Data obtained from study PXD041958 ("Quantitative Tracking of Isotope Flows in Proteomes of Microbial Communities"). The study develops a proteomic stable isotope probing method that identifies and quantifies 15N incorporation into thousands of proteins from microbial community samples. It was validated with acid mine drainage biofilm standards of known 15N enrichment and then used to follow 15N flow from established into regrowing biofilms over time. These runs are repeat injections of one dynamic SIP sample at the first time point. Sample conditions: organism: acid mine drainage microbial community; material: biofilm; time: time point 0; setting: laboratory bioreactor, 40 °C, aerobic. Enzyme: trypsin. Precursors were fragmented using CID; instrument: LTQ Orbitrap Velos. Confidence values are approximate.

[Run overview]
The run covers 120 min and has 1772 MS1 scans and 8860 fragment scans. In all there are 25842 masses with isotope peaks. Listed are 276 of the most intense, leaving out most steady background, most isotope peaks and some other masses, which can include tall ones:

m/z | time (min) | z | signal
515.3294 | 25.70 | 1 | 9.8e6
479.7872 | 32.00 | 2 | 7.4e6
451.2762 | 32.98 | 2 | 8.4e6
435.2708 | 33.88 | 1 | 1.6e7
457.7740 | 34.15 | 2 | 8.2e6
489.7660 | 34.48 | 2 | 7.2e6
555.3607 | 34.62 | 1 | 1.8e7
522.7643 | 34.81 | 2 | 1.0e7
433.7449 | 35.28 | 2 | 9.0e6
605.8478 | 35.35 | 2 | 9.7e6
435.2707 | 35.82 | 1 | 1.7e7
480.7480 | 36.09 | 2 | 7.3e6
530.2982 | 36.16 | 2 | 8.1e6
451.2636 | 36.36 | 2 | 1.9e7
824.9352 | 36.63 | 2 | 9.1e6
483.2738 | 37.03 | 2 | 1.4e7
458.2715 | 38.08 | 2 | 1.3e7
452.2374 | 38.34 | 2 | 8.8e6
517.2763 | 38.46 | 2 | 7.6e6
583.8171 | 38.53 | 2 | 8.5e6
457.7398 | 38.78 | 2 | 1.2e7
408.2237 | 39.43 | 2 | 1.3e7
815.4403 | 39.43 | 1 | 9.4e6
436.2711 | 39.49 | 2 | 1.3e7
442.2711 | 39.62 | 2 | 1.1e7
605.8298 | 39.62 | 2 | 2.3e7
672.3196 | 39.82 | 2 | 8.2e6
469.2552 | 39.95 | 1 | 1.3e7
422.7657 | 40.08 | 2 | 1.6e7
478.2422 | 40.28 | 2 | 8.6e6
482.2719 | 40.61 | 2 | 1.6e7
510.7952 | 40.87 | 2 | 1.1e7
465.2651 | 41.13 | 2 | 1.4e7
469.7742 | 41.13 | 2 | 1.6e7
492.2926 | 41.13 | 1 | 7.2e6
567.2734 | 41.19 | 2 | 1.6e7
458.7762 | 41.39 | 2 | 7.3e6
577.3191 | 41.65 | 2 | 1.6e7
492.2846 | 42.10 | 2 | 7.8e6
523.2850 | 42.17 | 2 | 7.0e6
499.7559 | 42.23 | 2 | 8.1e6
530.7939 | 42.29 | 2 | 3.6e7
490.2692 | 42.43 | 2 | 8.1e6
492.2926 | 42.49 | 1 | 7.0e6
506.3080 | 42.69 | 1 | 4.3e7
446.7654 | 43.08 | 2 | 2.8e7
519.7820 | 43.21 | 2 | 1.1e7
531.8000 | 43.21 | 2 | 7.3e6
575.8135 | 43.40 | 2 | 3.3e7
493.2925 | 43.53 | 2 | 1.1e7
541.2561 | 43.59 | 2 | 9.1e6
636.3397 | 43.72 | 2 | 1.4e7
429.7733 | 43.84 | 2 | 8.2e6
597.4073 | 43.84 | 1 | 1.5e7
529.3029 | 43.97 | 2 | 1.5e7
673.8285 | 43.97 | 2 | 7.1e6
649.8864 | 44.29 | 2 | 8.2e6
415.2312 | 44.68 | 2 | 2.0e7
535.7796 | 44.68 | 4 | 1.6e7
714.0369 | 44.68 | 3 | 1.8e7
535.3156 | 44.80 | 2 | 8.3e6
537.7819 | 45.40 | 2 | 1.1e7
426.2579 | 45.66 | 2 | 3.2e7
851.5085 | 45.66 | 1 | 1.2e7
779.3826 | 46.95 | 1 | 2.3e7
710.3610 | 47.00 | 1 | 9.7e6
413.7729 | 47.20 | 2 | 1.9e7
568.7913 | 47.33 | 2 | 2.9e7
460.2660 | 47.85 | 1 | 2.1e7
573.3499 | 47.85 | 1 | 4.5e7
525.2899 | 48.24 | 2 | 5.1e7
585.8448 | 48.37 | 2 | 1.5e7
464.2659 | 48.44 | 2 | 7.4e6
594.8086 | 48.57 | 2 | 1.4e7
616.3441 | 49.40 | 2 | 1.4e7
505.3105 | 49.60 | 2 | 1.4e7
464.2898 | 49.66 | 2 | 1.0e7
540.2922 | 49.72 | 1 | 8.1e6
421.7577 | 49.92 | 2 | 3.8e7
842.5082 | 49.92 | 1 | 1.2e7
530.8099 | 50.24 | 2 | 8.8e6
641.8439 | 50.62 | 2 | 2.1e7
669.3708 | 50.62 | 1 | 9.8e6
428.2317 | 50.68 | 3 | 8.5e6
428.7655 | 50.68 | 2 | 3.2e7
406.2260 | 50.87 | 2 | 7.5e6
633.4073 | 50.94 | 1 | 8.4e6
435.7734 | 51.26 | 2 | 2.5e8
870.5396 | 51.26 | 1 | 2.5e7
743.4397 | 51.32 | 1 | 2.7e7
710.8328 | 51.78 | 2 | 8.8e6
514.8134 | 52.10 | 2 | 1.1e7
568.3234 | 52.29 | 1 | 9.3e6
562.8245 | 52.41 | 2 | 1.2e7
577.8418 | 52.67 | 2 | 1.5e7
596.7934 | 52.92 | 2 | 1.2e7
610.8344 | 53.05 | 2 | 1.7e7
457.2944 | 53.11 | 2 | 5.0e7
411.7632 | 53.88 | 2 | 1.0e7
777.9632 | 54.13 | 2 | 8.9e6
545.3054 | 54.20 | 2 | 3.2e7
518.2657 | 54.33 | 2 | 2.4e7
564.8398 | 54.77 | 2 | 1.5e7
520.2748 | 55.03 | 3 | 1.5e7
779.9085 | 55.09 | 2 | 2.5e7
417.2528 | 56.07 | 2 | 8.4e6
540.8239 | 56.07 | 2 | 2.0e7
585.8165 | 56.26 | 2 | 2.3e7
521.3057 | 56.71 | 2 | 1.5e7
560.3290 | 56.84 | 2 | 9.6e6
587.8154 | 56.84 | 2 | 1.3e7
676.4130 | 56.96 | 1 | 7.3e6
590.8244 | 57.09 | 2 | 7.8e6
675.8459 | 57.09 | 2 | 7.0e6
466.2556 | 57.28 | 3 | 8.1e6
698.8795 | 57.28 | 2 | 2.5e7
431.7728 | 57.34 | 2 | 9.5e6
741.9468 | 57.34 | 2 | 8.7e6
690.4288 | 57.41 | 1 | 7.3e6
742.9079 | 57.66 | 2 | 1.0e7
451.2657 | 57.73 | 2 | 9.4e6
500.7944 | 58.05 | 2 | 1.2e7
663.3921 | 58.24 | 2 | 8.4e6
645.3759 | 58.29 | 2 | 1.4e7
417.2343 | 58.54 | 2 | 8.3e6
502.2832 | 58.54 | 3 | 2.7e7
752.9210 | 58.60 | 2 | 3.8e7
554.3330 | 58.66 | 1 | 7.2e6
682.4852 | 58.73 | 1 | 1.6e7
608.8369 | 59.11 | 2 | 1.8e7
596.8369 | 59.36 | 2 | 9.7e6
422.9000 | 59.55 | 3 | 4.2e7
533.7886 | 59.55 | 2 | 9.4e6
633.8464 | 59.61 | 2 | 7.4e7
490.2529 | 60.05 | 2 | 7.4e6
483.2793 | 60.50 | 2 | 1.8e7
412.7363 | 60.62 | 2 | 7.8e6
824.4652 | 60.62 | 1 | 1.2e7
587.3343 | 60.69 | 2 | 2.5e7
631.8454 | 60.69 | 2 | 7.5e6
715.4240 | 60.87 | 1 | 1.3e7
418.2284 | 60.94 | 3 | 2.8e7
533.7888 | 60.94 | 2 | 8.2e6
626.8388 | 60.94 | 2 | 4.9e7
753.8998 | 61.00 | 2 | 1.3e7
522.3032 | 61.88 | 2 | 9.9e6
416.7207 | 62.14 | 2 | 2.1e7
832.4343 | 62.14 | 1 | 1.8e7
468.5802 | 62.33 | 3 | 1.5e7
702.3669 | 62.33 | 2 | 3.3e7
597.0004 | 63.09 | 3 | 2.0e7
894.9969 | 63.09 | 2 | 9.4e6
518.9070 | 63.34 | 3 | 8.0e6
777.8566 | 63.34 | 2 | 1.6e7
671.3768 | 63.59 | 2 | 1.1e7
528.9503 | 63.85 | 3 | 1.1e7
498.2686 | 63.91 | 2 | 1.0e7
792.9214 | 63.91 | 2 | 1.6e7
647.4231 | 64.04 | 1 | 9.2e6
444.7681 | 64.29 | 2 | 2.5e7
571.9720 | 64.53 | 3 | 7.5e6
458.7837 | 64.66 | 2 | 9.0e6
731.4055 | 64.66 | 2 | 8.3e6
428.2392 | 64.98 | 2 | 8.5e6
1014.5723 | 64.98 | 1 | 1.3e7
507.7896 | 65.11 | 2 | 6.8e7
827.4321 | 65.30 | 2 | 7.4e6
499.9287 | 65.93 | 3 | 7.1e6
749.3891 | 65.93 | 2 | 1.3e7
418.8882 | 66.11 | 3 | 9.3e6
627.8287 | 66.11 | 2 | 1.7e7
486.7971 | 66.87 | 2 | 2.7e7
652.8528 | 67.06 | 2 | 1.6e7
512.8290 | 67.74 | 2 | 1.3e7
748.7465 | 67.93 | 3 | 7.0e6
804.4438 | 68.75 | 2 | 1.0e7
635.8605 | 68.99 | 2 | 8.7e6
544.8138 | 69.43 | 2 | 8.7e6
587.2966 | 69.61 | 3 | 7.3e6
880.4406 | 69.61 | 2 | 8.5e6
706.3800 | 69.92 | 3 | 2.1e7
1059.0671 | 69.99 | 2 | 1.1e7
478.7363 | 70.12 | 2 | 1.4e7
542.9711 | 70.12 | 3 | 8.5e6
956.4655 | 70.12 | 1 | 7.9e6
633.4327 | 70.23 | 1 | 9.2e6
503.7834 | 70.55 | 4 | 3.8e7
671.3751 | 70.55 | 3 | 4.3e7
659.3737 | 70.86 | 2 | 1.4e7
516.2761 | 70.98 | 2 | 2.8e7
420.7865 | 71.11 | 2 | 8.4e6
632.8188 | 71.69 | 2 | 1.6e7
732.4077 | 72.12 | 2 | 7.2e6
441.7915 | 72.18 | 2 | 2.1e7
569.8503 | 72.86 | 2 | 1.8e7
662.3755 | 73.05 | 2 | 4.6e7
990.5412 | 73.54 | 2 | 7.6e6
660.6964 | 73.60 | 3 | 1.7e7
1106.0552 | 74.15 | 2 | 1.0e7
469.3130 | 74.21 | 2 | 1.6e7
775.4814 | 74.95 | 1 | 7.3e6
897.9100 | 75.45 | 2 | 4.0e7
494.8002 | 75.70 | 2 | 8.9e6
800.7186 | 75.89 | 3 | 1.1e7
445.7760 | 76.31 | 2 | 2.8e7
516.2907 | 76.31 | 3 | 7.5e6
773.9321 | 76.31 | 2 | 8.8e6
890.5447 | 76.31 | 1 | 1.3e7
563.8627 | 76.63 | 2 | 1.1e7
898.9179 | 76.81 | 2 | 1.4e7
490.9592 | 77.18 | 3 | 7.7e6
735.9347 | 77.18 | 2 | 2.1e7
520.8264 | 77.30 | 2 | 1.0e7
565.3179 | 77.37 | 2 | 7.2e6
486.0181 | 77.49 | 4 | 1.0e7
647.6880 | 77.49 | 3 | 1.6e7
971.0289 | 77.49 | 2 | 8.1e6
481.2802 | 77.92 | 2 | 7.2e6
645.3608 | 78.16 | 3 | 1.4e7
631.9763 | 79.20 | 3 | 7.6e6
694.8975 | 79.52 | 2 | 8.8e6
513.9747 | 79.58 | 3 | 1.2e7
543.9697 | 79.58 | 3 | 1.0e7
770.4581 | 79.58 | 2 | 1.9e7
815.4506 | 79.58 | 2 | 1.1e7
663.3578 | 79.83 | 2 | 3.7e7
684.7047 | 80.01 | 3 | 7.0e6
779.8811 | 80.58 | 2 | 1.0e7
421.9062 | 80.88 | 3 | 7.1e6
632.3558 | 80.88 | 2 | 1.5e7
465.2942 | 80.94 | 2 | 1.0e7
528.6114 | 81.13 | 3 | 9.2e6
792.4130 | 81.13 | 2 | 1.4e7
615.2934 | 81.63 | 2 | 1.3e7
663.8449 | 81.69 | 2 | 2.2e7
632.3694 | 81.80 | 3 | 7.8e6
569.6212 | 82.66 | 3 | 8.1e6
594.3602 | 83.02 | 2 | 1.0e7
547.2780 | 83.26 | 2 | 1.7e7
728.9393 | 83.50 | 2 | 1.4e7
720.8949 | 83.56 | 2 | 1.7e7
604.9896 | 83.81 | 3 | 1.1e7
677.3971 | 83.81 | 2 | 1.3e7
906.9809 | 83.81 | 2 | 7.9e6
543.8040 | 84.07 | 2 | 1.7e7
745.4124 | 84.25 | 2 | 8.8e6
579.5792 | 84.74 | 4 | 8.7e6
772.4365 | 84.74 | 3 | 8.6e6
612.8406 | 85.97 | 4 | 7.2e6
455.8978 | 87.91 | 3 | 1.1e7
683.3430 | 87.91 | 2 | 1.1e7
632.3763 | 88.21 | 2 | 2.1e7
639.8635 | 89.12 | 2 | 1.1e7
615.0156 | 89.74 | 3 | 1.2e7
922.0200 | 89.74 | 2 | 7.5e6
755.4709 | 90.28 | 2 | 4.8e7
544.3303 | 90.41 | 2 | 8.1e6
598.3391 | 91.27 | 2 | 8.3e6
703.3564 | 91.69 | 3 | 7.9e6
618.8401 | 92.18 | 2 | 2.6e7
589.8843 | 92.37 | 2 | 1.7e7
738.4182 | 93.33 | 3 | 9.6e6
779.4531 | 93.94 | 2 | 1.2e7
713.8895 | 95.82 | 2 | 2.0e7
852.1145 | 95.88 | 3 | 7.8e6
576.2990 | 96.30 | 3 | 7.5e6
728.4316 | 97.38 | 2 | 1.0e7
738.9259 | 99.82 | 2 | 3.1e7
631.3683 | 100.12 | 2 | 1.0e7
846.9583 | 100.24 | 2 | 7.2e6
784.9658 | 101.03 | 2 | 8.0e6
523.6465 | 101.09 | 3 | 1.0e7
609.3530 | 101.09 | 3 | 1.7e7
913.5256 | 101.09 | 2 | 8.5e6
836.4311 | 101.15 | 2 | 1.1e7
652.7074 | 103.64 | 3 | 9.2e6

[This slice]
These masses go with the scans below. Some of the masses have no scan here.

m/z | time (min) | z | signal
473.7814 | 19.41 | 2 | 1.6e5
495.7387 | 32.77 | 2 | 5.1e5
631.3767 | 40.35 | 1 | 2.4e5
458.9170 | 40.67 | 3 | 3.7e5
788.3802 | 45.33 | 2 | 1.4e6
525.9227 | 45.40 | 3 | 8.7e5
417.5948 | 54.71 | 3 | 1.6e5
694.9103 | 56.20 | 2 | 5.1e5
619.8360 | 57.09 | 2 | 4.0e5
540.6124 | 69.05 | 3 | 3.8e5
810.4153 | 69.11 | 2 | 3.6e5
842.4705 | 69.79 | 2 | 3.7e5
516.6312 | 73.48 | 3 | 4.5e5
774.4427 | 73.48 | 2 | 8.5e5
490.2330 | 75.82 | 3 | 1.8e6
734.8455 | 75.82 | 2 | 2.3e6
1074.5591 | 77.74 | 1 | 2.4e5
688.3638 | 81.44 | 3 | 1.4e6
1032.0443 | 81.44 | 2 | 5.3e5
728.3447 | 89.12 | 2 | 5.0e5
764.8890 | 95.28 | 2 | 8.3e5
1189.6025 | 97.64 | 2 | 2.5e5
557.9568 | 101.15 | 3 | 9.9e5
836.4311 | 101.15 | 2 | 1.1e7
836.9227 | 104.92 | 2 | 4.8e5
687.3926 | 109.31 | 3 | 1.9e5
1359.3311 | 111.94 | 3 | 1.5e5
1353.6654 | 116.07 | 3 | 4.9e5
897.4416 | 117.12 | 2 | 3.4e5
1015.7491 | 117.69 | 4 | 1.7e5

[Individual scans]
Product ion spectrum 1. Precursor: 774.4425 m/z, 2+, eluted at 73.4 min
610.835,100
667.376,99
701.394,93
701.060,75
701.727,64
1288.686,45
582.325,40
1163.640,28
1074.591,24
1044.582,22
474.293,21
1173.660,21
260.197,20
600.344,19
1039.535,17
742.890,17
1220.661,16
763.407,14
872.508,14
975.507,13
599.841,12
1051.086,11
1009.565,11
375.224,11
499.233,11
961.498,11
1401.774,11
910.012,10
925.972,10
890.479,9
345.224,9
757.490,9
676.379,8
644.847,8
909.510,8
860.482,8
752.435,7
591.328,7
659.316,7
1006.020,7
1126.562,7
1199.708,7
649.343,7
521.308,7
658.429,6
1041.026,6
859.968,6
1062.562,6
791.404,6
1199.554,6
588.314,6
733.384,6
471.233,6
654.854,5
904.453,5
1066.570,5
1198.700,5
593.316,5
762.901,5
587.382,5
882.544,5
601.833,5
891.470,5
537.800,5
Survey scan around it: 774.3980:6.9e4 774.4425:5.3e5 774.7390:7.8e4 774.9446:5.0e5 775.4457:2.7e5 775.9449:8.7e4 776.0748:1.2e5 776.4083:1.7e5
Labelled peaks: 260.197 is y2 | 375.224 is y3 | 474.293 is y4 | 521.308 is b6-H2O | 537.800 is b11++ | 582.325 is y11++ | 601.833 is y12-H2O++ | 610.835 is y12++ | 644.847 is b13++ | 667.376 is y13++ | 676.379 is b7 | 701.394 is b14++ | 763.407 is a8 | 791.404 is b8 | 872.508 is y8 | 890.479 is b9 | 1009.565 is y9 | 1074.591 is b11 | 1163.640 is y11 | 1173.660 is b12 | 1220.661 is y12 | 1288.686 is b13 | 1401.774 is b14
Suggested sequence: TLLGPGHDVAIVDLK
Confidence: 99%
Other possibilities: none close

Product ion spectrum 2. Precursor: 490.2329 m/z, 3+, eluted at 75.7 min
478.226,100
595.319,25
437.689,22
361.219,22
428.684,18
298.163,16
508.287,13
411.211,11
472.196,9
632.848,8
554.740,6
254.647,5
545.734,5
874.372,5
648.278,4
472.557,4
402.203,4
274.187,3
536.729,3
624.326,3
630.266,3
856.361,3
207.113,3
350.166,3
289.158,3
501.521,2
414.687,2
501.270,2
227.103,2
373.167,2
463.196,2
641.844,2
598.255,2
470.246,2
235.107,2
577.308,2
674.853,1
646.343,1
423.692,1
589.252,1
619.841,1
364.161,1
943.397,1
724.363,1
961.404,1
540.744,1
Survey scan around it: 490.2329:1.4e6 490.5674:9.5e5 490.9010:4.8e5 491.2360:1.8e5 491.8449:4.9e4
Labelled peaks: 207.113 is internal-FS-CO | 227.103 is internal-PE | 235.107 is internal-FS | 254.647 is y4++ | 274.187 is y2 | 289.158 is y5-H2O++ | 298.163 is y5++ | 361.219 is y3 | 364.161 is b6-H2O++ | 373.167 is b6++ | 402.203 is y7-H2O++ | 411.211 is y7++ | 428.684 is b7-H2O++ | 437.689 is b7++ | 472.196 is b8-H2O++ | 508.287 is y4 | 545.734 is b9-H2O++ | 554.740 is b9++ | 577.308 is y5-H2O | 589.252 is b10-H2O++ | 595.319 is y5 | 598.255 is b10++ | 630.266 is b5-H2O | 648.278 is b5 | 724.363 is y6 | 856.361 is b7-H2O | 874.372 is b7 | 943.397 is b8-H2O | 961.404 is b8
Suggested sequence: EFHFSPESFSVR
Confidence: 99%
Other possibilities: none close

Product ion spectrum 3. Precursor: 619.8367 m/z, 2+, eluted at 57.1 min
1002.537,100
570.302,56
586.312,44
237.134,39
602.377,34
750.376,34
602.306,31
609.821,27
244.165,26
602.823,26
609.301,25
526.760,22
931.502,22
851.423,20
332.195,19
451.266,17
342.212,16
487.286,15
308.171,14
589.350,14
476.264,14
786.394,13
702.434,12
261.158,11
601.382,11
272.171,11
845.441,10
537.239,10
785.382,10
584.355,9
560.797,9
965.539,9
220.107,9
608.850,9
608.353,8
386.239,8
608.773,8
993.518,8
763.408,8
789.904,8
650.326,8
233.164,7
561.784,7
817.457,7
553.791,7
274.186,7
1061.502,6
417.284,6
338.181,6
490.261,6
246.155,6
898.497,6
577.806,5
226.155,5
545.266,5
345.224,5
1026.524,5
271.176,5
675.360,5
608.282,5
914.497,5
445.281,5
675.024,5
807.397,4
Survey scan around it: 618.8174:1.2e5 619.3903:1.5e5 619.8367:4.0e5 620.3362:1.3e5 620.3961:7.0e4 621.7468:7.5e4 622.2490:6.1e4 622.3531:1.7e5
Labelled peaks: 237.134 is b2 | 246.155 is y2 | 308.171 is b3 | 345.224 is y3 | 476.264 is y4 | 537.239 is b5 | 561.784 is y10-NH3++ | 570.302 is y10++ | 589.350 is y5 | 650.326 is b6 | 702.434 is y6 | 763.408 is b7 | 817.457 is y7 | 931.502 is y8 | 993.518 is b9 | 1002.537 is y9
Suggested sequence: VHANDIIMVAR
Confidence: 99%
Other possibilities: none close

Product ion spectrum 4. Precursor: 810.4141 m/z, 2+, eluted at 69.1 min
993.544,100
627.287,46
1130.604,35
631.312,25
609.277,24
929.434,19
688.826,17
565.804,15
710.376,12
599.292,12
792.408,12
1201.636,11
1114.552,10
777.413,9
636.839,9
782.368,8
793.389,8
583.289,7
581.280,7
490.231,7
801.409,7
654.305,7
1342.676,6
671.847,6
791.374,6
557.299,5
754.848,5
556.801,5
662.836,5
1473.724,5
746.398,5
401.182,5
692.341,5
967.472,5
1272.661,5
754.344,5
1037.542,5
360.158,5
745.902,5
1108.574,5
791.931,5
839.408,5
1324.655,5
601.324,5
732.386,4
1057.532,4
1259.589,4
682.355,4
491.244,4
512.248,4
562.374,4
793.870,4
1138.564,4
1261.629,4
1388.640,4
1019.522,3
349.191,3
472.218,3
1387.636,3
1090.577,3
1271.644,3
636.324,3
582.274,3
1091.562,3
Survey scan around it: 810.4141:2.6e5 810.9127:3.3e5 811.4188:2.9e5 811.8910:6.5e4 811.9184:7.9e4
Labelled peaks: 349.191 is y3 | 401.182 is b4-H2O | 472.218 is b5-H2O | 490.231 is b5 | 512.248 is y4 | 556.801 is y10-H2O++ | 557.299 is y10-NH3++ | 565.804 is y10++ | 583.289 is y5 | 599.292 is a6 | 601.324 is y11++ | 609.277 is b6-H2O | 627.287 is b6 | 636.324 is b12++ | 636.839 is y12++ | 662.836 is b13-H2O++ | 671.847 is b13++ | 682.355 is y6 | 710.376 is y13++ | 745.902 is y14++ | 746.398 is y14++ isotope | 801.409 is precursor-H2O++ | 993.544 is y9 | 1019.522 is b10-H2O | 1037.542 is b10 | 1090.577 is b11-H2O | 1108.574 is b11 | 1130.604 is y10 | 1201.636 is y11 | 1271.644 is b12 | 1272.661 is y12 | 1324.655 is b13-H2O | 1342.676 is b13 | 1473.724 is b14
Suggested sequence: EAFAAHPTLVAYAMK
Confidence: 99%
Other possibilities: none close

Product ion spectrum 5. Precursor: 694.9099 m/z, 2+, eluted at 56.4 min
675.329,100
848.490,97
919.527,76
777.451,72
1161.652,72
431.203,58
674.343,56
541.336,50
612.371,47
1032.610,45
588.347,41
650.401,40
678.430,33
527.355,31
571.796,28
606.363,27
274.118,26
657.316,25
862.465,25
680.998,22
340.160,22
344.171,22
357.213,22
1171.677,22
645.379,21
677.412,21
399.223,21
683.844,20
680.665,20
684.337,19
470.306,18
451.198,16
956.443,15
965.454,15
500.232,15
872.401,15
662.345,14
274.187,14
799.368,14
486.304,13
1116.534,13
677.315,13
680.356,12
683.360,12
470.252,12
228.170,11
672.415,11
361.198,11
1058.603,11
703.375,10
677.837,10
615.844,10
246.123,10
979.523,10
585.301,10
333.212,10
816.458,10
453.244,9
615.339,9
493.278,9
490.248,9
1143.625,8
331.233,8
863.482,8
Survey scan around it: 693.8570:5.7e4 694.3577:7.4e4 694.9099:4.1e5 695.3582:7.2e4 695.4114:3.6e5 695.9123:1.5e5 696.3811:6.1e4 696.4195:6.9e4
Labelled peaks: 228.170 is b2 | 331.233 is y3 | 357.213 is b3 | 527.355 is y5 | 541.336 is b5 | 612.371 is b6 | 645.379 is y12++ | 777.451 is y7 | 848.490 is y8 | 862.465 is b8 | 919.527 is y9 | 1032.610 is y10 | 1058.603 is b10 | 1161.652 is y11 | 1171.677 is b11
Suggested sequence: VKELAASYPVIAK
Confidence: 99%
Other possibilities: none close

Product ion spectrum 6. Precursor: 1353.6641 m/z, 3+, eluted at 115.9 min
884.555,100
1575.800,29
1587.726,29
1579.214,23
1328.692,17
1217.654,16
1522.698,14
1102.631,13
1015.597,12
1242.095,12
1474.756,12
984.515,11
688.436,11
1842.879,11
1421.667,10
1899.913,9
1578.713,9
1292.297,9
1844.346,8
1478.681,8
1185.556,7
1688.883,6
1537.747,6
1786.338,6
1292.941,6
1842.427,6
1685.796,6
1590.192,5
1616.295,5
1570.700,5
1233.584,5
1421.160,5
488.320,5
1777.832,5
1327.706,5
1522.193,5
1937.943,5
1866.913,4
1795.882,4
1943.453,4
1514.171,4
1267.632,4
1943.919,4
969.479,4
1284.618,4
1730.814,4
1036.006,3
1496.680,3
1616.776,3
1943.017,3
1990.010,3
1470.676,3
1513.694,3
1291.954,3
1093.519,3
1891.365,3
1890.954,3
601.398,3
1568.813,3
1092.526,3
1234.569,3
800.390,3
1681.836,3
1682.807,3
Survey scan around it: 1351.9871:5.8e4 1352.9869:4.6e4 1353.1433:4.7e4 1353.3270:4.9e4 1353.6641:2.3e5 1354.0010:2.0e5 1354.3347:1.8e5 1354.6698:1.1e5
Labelled peaks: 488.320 is y4 | 601.398 is y5 | 688.436 is y6 | 884.555 is y8 | 969.479 is b19++ | 984.515 is b9 | 1015.597 is y9 | 1092.526 is b21++ | 1102.631 is y10 | 1185.556 is b22++ | 1217.654 is y11 | 1233.584 is b23-NH3++ | 1242.095 is b23++ | 1267.632 is b12 | 1291.954 is y35+++ | 1292.297 is y35+++ isotope | 1327.706 is y12-H2O | 1328.692 is y12-NH3 | 1421.160 is b26++ | 1421.667 is b26++ isotope | 1474.756 is y13 | 1478.681 is b27++ | 1513.694 is b28-NH3++ | 1522.193 is b28++ | 1522.698 is b28++ isotope | 1537.747 is y28++ | 1575.800 is y14 | 1578.713 is b29-H2O++ | 1579.214 is b29-NH3++ | 1587.726 is b29++ | 1682.807 is b16 | 1685.796 is b31++ | 1688.883 is y15 | 1795.882 is b17 | 1866.913 is b18 | 1937.943 is b19 | 1990.010 is y17
Suggested sequence: ALPNMAVMRPADANETLAAMDWITEQDSMPVSLILSR via the M+1 peak
Confidence: 99%
Other possibilities: none close

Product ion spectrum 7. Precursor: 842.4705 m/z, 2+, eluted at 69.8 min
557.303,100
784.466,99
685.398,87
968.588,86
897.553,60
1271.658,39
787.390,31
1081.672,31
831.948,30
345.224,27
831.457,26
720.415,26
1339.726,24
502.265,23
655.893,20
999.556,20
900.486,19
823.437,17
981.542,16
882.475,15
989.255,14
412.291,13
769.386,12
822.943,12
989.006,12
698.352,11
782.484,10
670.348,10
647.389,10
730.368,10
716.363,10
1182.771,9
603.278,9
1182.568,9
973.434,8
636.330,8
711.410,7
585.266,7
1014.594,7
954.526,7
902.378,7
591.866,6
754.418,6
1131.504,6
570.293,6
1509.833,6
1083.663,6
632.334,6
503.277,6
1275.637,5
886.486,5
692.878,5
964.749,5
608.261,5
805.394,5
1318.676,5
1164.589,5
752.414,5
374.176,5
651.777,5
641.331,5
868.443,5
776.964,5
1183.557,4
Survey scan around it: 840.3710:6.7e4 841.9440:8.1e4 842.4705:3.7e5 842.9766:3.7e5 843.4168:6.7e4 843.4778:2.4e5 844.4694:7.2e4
Labelled peaks: 345.224 is y3 | 374.176 is b3 | 412.291 is internal-AIVK | 557.303 is y5 | 585.266 is b5-H2O | 591.866 is y11++ | 603.278 is b5 | 655.893 is y12++ | 685.398 is y6 | 698.352 is b6-H2O | 711.410 is y13-H2O++ | 716.363 is b6 | 720.415 is y13++ | 769.386 is b7-H2O | 784.466 is y7 | 882.475 is b8-H2O | 897.553 is y8 | 900.486 is b8 | 968.588 is y9 | 981.542 is b9-H2O | 999.556 is b9 | 1081.672 is y10 | 1339.726 is b12 | 1509.833 is b14
Suggested sequence: MLEQTLAIVKPDAVR
Confidence: 90%
Other possibilities: none close

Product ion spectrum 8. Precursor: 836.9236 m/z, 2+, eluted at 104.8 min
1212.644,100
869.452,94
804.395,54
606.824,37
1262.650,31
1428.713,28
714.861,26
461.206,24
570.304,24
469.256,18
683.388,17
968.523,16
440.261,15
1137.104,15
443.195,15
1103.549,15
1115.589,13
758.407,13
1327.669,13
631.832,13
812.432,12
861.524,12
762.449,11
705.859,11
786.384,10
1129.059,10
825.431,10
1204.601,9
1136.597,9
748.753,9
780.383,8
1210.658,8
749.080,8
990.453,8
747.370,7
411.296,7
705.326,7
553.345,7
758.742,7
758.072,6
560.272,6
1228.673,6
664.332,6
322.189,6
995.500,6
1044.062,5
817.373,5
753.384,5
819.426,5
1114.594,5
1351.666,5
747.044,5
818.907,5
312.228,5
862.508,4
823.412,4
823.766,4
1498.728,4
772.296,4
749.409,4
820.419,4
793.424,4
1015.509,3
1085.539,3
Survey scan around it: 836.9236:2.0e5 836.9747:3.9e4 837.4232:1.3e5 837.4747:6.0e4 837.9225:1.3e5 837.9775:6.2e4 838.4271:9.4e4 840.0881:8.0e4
Labelled peaks: 322.189 is y2 | 443.195 is b4-H2O | 461.206 is b4 | 469.256 is y3 | 570.304 is y4 | 606.824 is y10++ | 664.332 is y11++ | 683.388 is y5 | 705.326 is b6 | 705.859 is y12-H2O++ | 714.861 is y12++ | 780.383 is y13++ | 786.384 is b7-H2O | 804.395 is b7 | 812.432 is y6 | 869.452 is y7 | 968.523 is y8 | 990.453 is b9 | 1085.539 is b10-H2O | 1103.549 is b10 | 1115.589 is y9 | 1204.601 is b11 | 1212.644 is y10 | 1327.669 is y11 | 1351.666 is b12 | 1428.713 is y12 | 1498.728 is b13
Suggested sequence: IMTDPFVGQ[+0.9840]LTFFR
Confidence: 99%
Other possibilities: none close

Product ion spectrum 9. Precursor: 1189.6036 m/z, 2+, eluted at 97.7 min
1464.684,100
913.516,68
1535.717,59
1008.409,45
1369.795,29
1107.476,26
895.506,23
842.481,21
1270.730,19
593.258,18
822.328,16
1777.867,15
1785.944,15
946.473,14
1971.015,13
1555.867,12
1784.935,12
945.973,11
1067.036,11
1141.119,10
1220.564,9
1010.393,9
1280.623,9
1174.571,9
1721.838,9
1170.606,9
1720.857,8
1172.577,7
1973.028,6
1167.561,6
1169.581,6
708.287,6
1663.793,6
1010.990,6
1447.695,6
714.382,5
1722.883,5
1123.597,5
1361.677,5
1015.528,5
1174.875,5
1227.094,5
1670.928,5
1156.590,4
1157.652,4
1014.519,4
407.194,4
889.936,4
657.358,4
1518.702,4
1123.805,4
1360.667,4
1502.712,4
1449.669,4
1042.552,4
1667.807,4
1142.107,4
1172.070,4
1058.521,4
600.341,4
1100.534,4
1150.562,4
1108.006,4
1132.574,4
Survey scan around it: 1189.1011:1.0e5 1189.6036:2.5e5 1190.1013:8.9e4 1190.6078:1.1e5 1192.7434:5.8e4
Labelled peaks: none
Suggested sequence: not identified

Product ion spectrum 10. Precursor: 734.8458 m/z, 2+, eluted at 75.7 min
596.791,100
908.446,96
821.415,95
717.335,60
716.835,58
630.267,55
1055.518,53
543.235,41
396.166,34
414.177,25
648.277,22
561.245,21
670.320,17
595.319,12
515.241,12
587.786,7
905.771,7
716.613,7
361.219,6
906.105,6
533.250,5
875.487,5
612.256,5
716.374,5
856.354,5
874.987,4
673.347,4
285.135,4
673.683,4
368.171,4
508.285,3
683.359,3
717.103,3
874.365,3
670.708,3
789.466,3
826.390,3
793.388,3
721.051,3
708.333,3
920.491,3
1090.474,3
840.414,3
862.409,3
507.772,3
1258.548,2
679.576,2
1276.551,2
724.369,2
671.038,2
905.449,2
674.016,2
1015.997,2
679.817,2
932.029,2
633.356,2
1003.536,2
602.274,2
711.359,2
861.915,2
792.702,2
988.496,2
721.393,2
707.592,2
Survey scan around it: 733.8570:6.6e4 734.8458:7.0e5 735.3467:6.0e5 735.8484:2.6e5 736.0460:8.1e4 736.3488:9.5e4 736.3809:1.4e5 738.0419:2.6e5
The same neutral mass as scan 2, at another charge and at about the same time. Recurring here: scan 2's b5, b7, y3, y4, y5 and y6.
Labelled peaks: 285.135 is internal-FH | 361.219 is y3 | 396.166 is b3-H2O | 414.177 is b3 | 508.285 is y4 | 533.250 is a4 | 543.235 is b4-H2O | 561.245 is b4 | 587.786 is y10-H2O++ | 595.319 is y5 | 596.791 is y10++ | 630.267 is b5-H2O | 648.277 is b5 | 670.320 is y11++ | 724.369 is y6 | 821.415 is y7 | 856.354 is b7-H2O | 874.365 is b7 | 908.446 is y8 | 1055.518 is y9 | 1276.551 is b11-H2O
Suggested sequence: EFHFSPESFSVR
Confidence: 99%
Other possibilities: none close

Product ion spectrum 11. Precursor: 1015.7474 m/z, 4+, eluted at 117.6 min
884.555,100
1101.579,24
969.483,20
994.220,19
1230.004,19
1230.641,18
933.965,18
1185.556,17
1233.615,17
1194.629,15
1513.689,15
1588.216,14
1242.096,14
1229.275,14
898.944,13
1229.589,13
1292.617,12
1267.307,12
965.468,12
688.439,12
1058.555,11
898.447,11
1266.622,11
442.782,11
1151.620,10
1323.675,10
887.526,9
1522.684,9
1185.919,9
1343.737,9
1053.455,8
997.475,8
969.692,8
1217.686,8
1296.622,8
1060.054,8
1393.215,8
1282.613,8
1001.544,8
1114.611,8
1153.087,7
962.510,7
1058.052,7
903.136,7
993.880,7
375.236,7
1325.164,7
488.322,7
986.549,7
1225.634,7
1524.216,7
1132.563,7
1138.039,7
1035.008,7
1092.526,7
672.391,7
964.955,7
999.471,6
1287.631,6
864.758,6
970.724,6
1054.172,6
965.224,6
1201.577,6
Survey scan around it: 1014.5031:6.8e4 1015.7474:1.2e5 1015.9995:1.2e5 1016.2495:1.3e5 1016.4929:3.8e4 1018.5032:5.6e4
Labelled peaks: 375.236 is y3 | 442.782 is y8++ | 488.322 is y4 | 688.439 is y6 | 884.555 is y8 | 898.447 is b17++ | 898.944 is b17++ isotope | 933.965 is b18++ | 969.483 is b19++ | 1035.008 is b20++ | 1092.526 is b21++ | 1132.563 is y20++ | 1185.556 is b22++ | 1242.096 is b23++ | 1292.617 is b24++ | 1513.689 is b28-H2O++ | 1522.684 is b28++ | 1588.216 is b29++
Suggested sequence: ALPNMAVMRPADANETLAAMDWITEQ[+0.9840]DSMPVSLILSR via the M+1 peak
Confidence: 85%
Other possibilities: ALPNMAVMRPADANETLAAMDWITEQDSMPVSLILSR via the M+2 peak, 5%
The 1 Da shift has two readings: isotope or deamidation.

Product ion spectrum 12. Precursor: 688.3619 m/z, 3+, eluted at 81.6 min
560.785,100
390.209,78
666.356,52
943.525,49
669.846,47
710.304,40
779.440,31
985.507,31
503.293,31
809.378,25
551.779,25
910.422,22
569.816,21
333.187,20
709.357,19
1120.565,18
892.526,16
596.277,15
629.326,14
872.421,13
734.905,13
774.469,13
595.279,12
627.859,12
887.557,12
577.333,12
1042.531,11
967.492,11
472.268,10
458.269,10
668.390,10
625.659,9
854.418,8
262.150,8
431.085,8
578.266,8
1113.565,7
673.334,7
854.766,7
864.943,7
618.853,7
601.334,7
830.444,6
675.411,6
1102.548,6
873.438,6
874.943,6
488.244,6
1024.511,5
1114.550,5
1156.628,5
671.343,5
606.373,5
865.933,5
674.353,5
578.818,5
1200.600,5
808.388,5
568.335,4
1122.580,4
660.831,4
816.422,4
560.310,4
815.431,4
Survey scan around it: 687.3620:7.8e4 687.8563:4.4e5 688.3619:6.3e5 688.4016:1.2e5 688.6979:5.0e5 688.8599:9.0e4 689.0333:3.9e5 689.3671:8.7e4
Labelled peaks: 333.187 is b7-H2O++ | 472.268 is b9++ | 551.779 is y9-H2O++ | 560.785 is y9++ | 568.335 is b6 | 577.333 is b11++ | 578.266 is y4-NH3 | 595.279 is y4 | 618.853 is b12-H2O++ | 627.859 is b12++ | 629.326 is internal-PGVDFL | 666.356 is b7-NH3 | 668.390 is b13-H2O++ | 710.304 is y5 | 734.905 is b14++ | 809.378 is y6 | 830.444 is b8 | 865.933 is y15-H2O++ | 874.943 is y15++ | 910.422 is y7 | 943.525 is b9 | 1102.548 is y9-H2O | 1120.565 is y9
Suggested sequence: VSKPGVDFLPLTVDYQER
Confidence: 99%
Other possibilities: none close

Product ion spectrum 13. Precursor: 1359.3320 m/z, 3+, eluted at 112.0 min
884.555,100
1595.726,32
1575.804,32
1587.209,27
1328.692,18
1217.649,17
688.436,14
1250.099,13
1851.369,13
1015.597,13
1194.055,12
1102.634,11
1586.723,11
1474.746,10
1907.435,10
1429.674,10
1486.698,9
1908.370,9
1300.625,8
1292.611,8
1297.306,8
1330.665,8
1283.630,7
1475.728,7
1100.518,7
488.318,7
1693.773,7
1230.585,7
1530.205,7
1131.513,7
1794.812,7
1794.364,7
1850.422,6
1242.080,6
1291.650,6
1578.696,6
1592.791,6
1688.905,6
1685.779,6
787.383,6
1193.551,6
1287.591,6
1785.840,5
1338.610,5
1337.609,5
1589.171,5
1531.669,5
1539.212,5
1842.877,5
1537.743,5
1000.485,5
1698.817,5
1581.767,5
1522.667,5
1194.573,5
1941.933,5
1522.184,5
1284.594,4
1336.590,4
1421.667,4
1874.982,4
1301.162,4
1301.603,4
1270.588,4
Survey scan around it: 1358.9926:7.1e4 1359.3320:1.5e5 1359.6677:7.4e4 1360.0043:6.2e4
Labelled peaks: 488.318 is y4 | 688.436 is y6 | 884.555 is y8 | 1015.597 is y9 | 1100.518 is b21++ | 1102.634 is y10 | 1193.551 is b22++ | 1194.055 is b22++ isotope | 1217.649 is y11 | 1250.099 is b23++ | 1283.630 is b12 | 1300.625 is b24++ | 1328.692 is y12-NH3 | 1337.609 is b13-NH3 | 1338.610 is b13-NH3 isotope | 1474.746 is y13 | 1486.698 is b27++ | 1530.205 is b28++ | 1537.743 is y28++ | 1575.804 is y14 | 1586.723 is b29-H2O++ | 1587.209 is b29-NH3++ | 1595.726 is b29++ | 1688.905 is y15 | 1693.773 is b31++ | 1698.817 is b16 | 1874.982 is y16 | 1941.933 is b36-NH3++
Suggested sequence: ALPNMAVM[+15.9949]RPADANETLAAMDWITEQDSMPVSLILSR via the M+2 peak
Confidence: 45%
Other possibilities: ALPNM[+15.9949]AVMRPADANETLAAMDWITEQDSMPVSLILSR via the M+2 peak, 40%
Localization is not certain.

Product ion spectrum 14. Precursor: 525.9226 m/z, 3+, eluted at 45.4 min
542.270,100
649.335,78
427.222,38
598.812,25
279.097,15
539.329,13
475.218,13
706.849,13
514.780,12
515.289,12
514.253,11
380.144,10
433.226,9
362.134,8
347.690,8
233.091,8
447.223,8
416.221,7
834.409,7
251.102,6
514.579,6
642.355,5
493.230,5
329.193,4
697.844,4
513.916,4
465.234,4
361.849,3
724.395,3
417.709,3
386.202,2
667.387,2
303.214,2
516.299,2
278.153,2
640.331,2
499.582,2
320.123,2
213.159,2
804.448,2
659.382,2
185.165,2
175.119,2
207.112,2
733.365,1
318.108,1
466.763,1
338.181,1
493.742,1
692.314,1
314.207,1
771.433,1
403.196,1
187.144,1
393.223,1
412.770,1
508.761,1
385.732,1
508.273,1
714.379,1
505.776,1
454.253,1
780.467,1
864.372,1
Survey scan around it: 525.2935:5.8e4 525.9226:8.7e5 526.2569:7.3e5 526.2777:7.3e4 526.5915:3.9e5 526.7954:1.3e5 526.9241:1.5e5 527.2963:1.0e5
Labelled peaks: 175.119 is y1 | 251.102 is a2 | 279.097 is b2 | 347.690 is y5++ | 362.134 is b3-H2O | 380.144 is b3 | 433.226 is y10+++ | 465.234 is a4 | 475.218 is b4-H2O | 493.230 is b4 | 493.742 is y7++ | 542.270 is y8++ | 598.812 is y9++ | 640.331 is y10-H2O++ | 649.335 is y10++ | 692.314 is b11-H2O++ | 697.844 is y11-H2O++ | 706.849 is y11++ | 864.372 is b7-H2O
Suggested sequence: YDTLPYEHRPER
Confidence: 99%
Other possibilities: none close

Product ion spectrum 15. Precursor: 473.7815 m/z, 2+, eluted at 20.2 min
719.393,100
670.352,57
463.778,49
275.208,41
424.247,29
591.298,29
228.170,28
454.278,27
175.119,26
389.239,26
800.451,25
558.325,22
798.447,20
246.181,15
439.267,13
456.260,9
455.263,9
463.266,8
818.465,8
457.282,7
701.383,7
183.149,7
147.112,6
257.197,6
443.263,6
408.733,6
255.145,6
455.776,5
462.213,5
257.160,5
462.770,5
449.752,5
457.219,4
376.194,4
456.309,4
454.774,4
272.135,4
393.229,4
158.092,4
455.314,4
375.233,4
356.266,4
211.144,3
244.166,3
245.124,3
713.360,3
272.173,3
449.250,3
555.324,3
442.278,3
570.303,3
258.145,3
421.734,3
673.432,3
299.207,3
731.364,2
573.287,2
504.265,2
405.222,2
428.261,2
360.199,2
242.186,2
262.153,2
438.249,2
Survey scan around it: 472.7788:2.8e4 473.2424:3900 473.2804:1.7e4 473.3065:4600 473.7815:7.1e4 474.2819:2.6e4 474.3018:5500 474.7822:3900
Labelled peaks: 147.112 is y1 | 211.144 is b2-NH3 | 228.170 is b2 | 257.197 is internal-KK | 258.145 is y2-H2O | 356.266 is b3 | 360.199 is y6++ | 389.239 is y3 | 424.247 is y7++ | 504.265 is y4 | 558.325 is b5 | 573.287 is y5-H2O | 591.298 is y5 | 701.383 is y6-H2O | 719.393 is y6 | 800.451 is b7
Suggested sequence: VKKSDIEK
Confidence: 99%
Other possibilities: none close

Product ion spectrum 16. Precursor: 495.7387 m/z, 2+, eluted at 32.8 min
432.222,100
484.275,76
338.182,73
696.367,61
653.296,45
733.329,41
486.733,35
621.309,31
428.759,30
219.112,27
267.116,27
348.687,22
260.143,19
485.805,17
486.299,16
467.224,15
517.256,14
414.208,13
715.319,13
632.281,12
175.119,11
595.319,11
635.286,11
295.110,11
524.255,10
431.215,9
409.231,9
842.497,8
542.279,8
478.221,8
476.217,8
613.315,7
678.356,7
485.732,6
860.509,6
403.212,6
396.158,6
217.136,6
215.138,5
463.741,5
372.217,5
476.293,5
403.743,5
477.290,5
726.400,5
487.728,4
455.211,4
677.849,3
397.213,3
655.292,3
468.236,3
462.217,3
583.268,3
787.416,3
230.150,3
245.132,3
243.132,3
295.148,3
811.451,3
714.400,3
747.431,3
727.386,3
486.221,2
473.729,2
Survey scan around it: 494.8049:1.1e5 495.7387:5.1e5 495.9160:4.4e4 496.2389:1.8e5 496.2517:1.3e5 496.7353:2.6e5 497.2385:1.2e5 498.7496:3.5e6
Labelled peaks: 175.119 is y1 | 267.116 is a2 | 295.110 is b2 | 338.182 is y2 | 348.687 is y5++ | 396.158 is b3 | 414.208 is y6++ | 467.224 is y3 | 486.733 is precursor-H2O++ | 524.255 is b4 | 595.319 is y4 | 635.286 is b5-H2O | 653.296 is b5 | 678.356 is y5-H2O | 696.367 is y5
Suggested sequence: YMTKEYR
Confidence: 99%
Other possibilities: none close

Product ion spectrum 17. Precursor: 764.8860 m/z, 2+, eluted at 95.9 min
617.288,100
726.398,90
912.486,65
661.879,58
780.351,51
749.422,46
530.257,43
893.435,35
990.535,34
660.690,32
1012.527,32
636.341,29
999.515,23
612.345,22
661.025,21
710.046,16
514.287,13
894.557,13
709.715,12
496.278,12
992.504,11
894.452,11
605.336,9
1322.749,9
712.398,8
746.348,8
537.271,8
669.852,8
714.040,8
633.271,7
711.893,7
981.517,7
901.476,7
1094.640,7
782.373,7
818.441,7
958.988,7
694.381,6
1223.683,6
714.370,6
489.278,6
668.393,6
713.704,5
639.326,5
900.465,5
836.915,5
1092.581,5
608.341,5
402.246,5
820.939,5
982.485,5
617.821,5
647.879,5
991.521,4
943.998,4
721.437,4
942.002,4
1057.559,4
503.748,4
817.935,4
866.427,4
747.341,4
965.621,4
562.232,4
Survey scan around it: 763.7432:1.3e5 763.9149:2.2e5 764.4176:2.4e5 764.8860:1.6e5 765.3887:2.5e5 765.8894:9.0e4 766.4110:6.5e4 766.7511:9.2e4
Labelled peaks: 530.257 is y4 | 537.271 is b4 | 608.341 is a5 | 617.288 is y5 | 617.821 is y10++ | 636.341 is b5 | 749.422 is b6 | 780.351 is y6 | 893.435 is y7 | 912.486 is b7 | 992.504 is y8 | 999.515 is b8
Suggested sequence: FFLEVLYSPEER
Confidence: 99%
Other possibilities: none close

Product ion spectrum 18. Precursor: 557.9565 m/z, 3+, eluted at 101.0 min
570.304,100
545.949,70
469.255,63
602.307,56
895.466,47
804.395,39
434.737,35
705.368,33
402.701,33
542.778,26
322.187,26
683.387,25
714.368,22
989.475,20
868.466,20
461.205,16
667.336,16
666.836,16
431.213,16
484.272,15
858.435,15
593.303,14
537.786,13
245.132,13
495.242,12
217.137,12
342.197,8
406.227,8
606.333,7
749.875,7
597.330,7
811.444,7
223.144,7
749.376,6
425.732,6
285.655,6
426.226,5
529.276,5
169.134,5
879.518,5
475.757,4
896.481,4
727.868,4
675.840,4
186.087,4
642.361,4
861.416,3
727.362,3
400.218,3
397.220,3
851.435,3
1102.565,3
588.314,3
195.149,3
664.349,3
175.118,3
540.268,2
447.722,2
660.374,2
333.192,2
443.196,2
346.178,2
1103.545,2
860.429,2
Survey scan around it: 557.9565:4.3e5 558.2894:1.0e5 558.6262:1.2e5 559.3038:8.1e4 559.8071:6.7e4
Relative to scan 8, the neutral mass is about 0.98 Da lighter. Shared peaks include scan 8's b4, b7, y2, y3, y4 and y5. Moved by the same mass, divided by the ion's charge: scan 8's b9 to 989.475, b10 to 1102.565, y6 to 811.444, y7 to 868.466, y10++ to 606.333.
Labelled peaks: 175.118 is y1 | 186.087 is internal-GQ | 217.137 is a2 | 245.132 is b2 | 285.655 is y4++ | 322.187 is y2 | 333.192 is y5-H2O++ | 342.197 is y5++ | 346.178 is b3 | 397.220 is y6-H2O++ | 400.218 is internal-GQLT | 406.227 is y6++ | 425.732 is y7-H2O++ | 426.226 is y7-NH3++ | 434.737 is y7++ | 443.196 is b4-H2O | 461.205 is b4 | 469.255 is y3 | 475.757 is y8-NH3++ | 484.272 is y8++ | 529.276 is internal-PFVGQ | 570.304 is y4 | 597.330 is y10-H2O++ | 606.333 is y10++ | 642.361 is internal-PFVGQL | 683.387 is y5 | 705.368 is y12-H2O++ | 714.368 is y12++ | 804.395 is b7 | 811.444 is y6 | 851.435 is y7-NH3 | 861.416 is b8 | 868.466 is y7 | 989.475 is b9 | 1102.565 is b10
Suggested sequence: IMTDPFVGQLTFFR
Confidence: 99%
Other possibilities: none close

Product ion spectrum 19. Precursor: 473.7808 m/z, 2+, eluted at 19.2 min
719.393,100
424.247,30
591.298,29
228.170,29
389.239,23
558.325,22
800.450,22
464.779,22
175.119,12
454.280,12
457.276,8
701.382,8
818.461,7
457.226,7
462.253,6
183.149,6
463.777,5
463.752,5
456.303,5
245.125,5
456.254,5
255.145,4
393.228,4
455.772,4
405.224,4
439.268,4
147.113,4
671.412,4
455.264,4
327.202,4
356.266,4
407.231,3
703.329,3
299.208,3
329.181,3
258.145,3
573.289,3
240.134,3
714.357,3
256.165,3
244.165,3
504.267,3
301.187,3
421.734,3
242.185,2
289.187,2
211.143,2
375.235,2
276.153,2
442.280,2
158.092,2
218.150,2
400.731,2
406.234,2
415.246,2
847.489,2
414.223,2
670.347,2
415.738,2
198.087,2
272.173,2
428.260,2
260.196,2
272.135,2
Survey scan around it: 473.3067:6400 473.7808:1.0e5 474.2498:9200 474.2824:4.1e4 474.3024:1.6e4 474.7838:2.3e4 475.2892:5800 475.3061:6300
Same precursor as scan 15. Shared peaks include scan 15's b5, b7, y1, y3, y4, y5, y6 and y7++.
Labelled peaks: 147.113 is y1 | 211.143 is b2-NH3 | 228.170 is b2 | 258.145 is y2-H2O | 276.153 is y2 | 327.202 is b6-H2O++ | 356.266 is b3 | 389.239 is y3 | 400.731 is b7++ | 415.246 is y7-H2O++ | 415.738 is y7-NH3++ | 424.247 is y7++ | 464.779 is precursor-H2O++ | 504.267 is y4 | 558.325 is b5 | 573.289 is y5-H2O | 591.298 is y5 | 671.412 is b6 | 701.382 is y6-H2O | 719.393 is y6 | 800.450 is b7 | 847.489 is y7
Suggested sequence: VKKSDIEK
Confidence: 99%
Other possibilities: none close

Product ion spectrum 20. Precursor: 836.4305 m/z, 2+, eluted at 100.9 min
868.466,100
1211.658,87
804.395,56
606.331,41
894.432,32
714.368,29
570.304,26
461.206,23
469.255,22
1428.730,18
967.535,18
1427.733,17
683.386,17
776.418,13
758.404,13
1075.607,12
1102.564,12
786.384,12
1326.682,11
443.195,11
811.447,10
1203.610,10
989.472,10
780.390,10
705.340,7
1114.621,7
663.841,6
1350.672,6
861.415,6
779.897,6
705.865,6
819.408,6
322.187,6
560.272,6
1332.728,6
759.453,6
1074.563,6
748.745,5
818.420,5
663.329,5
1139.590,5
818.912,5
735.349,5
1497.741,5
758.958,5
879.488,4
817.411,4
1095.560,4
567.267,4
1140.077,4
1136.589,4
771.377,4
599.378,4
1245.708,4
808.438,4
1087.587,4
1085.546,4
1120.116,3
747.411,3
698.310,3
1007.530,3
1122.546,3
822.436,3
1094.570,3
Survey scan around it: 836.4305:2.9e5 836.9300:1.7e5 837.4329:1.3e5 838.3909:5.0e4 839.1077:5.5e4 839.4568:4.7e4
The same neutral mass as scan 18, at another charge and at about the same time. The peaks in common include that scan's y2, y3, y4, y5, y6, y7, y10++ and y12++.
Labelled peaks: 322.187 is y2 | 443.195 is b4-H2O | 461.206 is b4 | 469.255 is y3 | 570.304 is y4 | 606.331 is y10++ | 663.841 is y11++ | 683.386 is y5 | 714.368 is y12++ | 771.377 is y13-NH3++ | 779.897 is y13++ | 786.384 is b7-H2O | 804.395 is b7 | 811.447 is y6 | 861.415 is b8 | 868.466 is y7 | 967.535 is y8 | 989.472 is b9 | 1074.563 is a10 | 1102.564 is b10 | 1203.610 is b11 | 1211.658 is y10 | 1326.682 is y11 | 1350.672 is b12 | 1427.733 is y12 | 1428.730 is y12 isotope | 1497.741 is b13
Suggested sequence: IMTDPFVGQLTFFR
Confidence: 99%
Other possibilities: none close

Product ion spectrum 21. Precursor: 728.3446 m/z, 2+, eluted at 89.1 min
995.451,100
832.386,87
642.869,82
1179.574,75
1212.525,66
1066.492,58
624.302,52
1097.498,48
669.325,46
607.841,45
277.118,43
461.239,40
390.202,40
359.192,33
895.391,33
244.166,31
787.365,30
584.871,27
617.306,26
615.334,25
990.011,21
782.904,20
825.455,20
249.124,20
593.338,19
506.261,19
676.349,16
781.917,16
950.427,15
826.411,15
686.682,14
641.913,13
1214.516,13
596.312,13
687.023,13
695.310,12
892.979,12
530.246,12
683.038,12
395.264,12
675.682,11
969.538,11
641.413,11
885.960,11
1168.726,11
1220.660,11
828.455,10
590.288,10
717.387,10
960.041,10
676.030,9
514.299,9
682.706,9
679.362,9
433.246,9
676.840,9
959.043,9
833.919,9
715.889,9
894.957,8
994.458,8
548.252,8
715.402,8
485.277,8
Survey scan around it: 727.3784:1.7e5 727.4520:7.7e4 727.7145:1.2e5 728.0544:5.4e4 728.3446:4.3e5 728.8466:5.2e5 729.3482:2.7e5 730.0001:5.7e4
Labelled peaks: 244.166 is y2 | 249.124 is a2 | 277.118 is b2 | 359.192 is y3 | 390.202 is b3 | 433.246 is a4 | 461.239 is b4 | 506.261 is y4 | 590.288 is y9++ | 596.312 is a5 | 624.302 is b5 | 669.325 is y5 | 787.365 is b6 | 832.386 is y6 | 950.427 is b7 | 995.451 is y7 | 1066.492 is y8 | 1097.498 is b8 | 1179.574 is y9 | 1212.525 is b9
Suggested sequence: FELAYYYFDPK
Confidence: 99%
Other possibilities: none close

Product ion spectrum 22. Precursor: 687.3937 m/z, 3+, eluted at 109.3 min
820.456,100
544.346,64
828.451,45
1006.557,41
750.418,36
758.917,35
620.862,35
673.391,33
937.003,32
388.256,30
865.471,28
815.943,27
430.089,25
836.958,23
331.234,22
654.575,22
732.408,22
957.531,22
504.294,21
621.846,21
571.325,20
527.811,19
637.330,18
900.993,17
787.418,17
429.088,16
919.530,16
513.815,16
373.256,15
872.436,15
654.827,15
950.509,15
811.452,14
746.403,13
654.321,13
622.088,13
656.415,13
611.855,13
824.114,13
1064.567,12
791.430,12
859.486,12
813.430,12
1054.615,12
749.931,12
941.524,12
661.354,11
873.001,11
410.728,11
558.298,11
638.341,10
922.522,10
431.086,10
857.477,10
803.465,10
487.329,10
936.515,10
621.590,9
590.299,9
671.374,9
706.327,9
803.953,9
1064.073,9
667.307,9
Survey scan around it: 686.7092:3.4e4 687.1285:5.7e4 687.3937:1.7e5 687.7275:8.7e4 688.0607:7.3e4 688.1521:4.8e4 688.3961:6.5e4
Labelled peaks: 331.234 is y3 | 388.256 is y4 | 410.728 is y8++ | 487.329 is y5 | 527.811 is b10++ | 544.346 is y6 | 571.325 is b11++ | 611.855 is b12-H2O++ | 620.862 is b12++ | 673.391 is y7 | 758.917 is b14++ | 787.418 is b15++ | 820.456 is y8 | 828.451 is b8 | 836.958 is b16++ | 857.477 is y17-H2O++ | 865.471 is b17++ | 900.993 is b18++ | 919.530 is y9 | 941.524 is b9 | 957.531 is b19++ | 1006.557 is y10 | 1054.615 is b10
Suggested sequence: LKSGEVVDLISVFEGVGALK
Confidence: 99%
Other possibilities: none close

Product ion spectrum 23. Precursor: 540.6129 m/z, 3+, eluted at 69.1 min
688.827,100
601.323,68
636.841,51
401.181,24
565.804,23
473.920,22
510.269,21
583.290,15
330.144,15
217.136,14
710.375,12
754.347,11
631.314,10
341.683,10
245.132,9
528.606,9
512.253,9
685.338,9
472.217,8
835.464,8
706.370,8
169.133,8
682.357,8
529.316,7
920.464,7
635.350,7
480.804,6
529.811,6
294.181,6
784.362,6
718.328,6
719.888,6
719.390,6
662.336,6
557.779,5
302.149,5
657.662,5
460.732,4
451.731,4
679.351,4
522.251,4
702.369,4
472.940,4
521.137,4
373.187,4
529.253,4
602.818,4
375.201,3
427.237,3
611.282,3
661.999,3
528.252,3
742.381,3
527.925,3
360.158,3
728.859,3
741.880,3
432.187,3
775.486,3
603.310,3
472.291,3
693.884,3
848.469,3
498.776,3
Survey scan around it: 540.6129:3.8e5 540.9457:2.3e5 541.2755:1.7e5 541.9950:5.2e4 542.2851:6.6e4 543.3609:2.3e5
The same neutral mass as scan 4, at another charge and at about the same time. Shared peaks include scan 4's y4, y5, y6, y10++, y11++, y12++ and y13++.
Labelled peaks: 330.144 is b3-H2O | 341.683 is y6++ | 401.181 is b4-H2O | 460.732 is b9-H2O++ | 472.217 is b5-H2O | 473.920 is y13+++ | 510.269 is b10-H2O++ | 512.253 is y4 | 565.804 is y10++ | 583.290 is y5 | 601.323 is y11++ | 636.841 is y12++ | 682.357 is y6 | 710.375 is y13++ | 920.464 is b9-H2O
Suggested sequence: EAFAAHPTLVAYAMK
Confidence: 99%
Other possibilities: none close

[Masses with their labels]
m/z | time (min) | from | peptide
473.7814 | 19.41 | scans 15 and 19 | VKKSDIEK
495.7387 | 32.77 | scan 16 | YMTKEYR
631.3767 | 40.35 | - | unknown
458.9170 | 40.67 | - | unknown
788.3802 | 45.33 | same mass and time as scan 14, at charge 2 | YDTLPYEHRPER
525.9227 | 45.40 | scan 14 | YDTLPYEHRPER
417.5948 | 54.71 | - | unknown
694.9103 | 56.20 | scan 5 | VKELAASYPVIAK
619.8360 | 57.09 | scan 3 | VHANDIIMVAR
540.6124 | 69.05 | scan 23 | EAFAAHPTLVAYAMK
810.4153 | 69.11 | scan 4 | EAFAAHPTLVAYAMK
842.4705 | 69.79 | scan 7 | MLEQTLAIVKPDAVR
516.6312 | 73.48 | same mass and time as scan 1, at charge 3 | TLLGPGHDVAIVDLK
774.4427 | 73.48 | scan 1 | TLLGPGHDVAIVDLK
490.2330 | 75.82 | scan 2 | EFHFSPESFSVR
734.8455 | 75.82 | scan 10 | EFHFSPESFSVR
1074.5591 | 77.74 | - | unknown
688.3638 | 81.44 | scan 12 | VSKPGVDFLPLTVDYQER
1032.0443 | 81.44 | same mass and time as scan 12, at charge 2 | VSKPGVDFLPLTVDYQER
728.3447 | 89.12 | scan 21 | FELAYYYFDPK
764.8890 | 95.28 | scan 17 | FFLEVLYSPEER
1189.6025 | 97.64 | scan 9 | unknown
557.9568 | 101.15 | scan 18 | IMTDPFVGQLTFFR
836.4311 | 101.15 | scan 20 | IMTDPFVGQLTFFR
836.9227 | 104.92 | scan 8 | IMTDPFVGQ[+0.9840]LTFFR
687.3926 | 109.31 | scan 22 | LKSGEVVDLISVFEGVGALK
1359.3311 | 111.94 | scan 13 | ALPNMAVM[+15.9949]RPADANETLAAMDWITEQDSMPVSLILSR via the M+2 peak (site uncertain)
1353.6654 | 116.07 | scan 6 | ALPNMAVMRPADANETLAAMDWITEQDSMPVSLILSR via the M+1 peak
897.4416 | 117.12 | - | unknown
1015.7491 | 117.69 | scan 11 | ALPNMAVMRPADANETLAAMDWITEQ[+0.9840]DSMPVSLILSR via the M+1 peak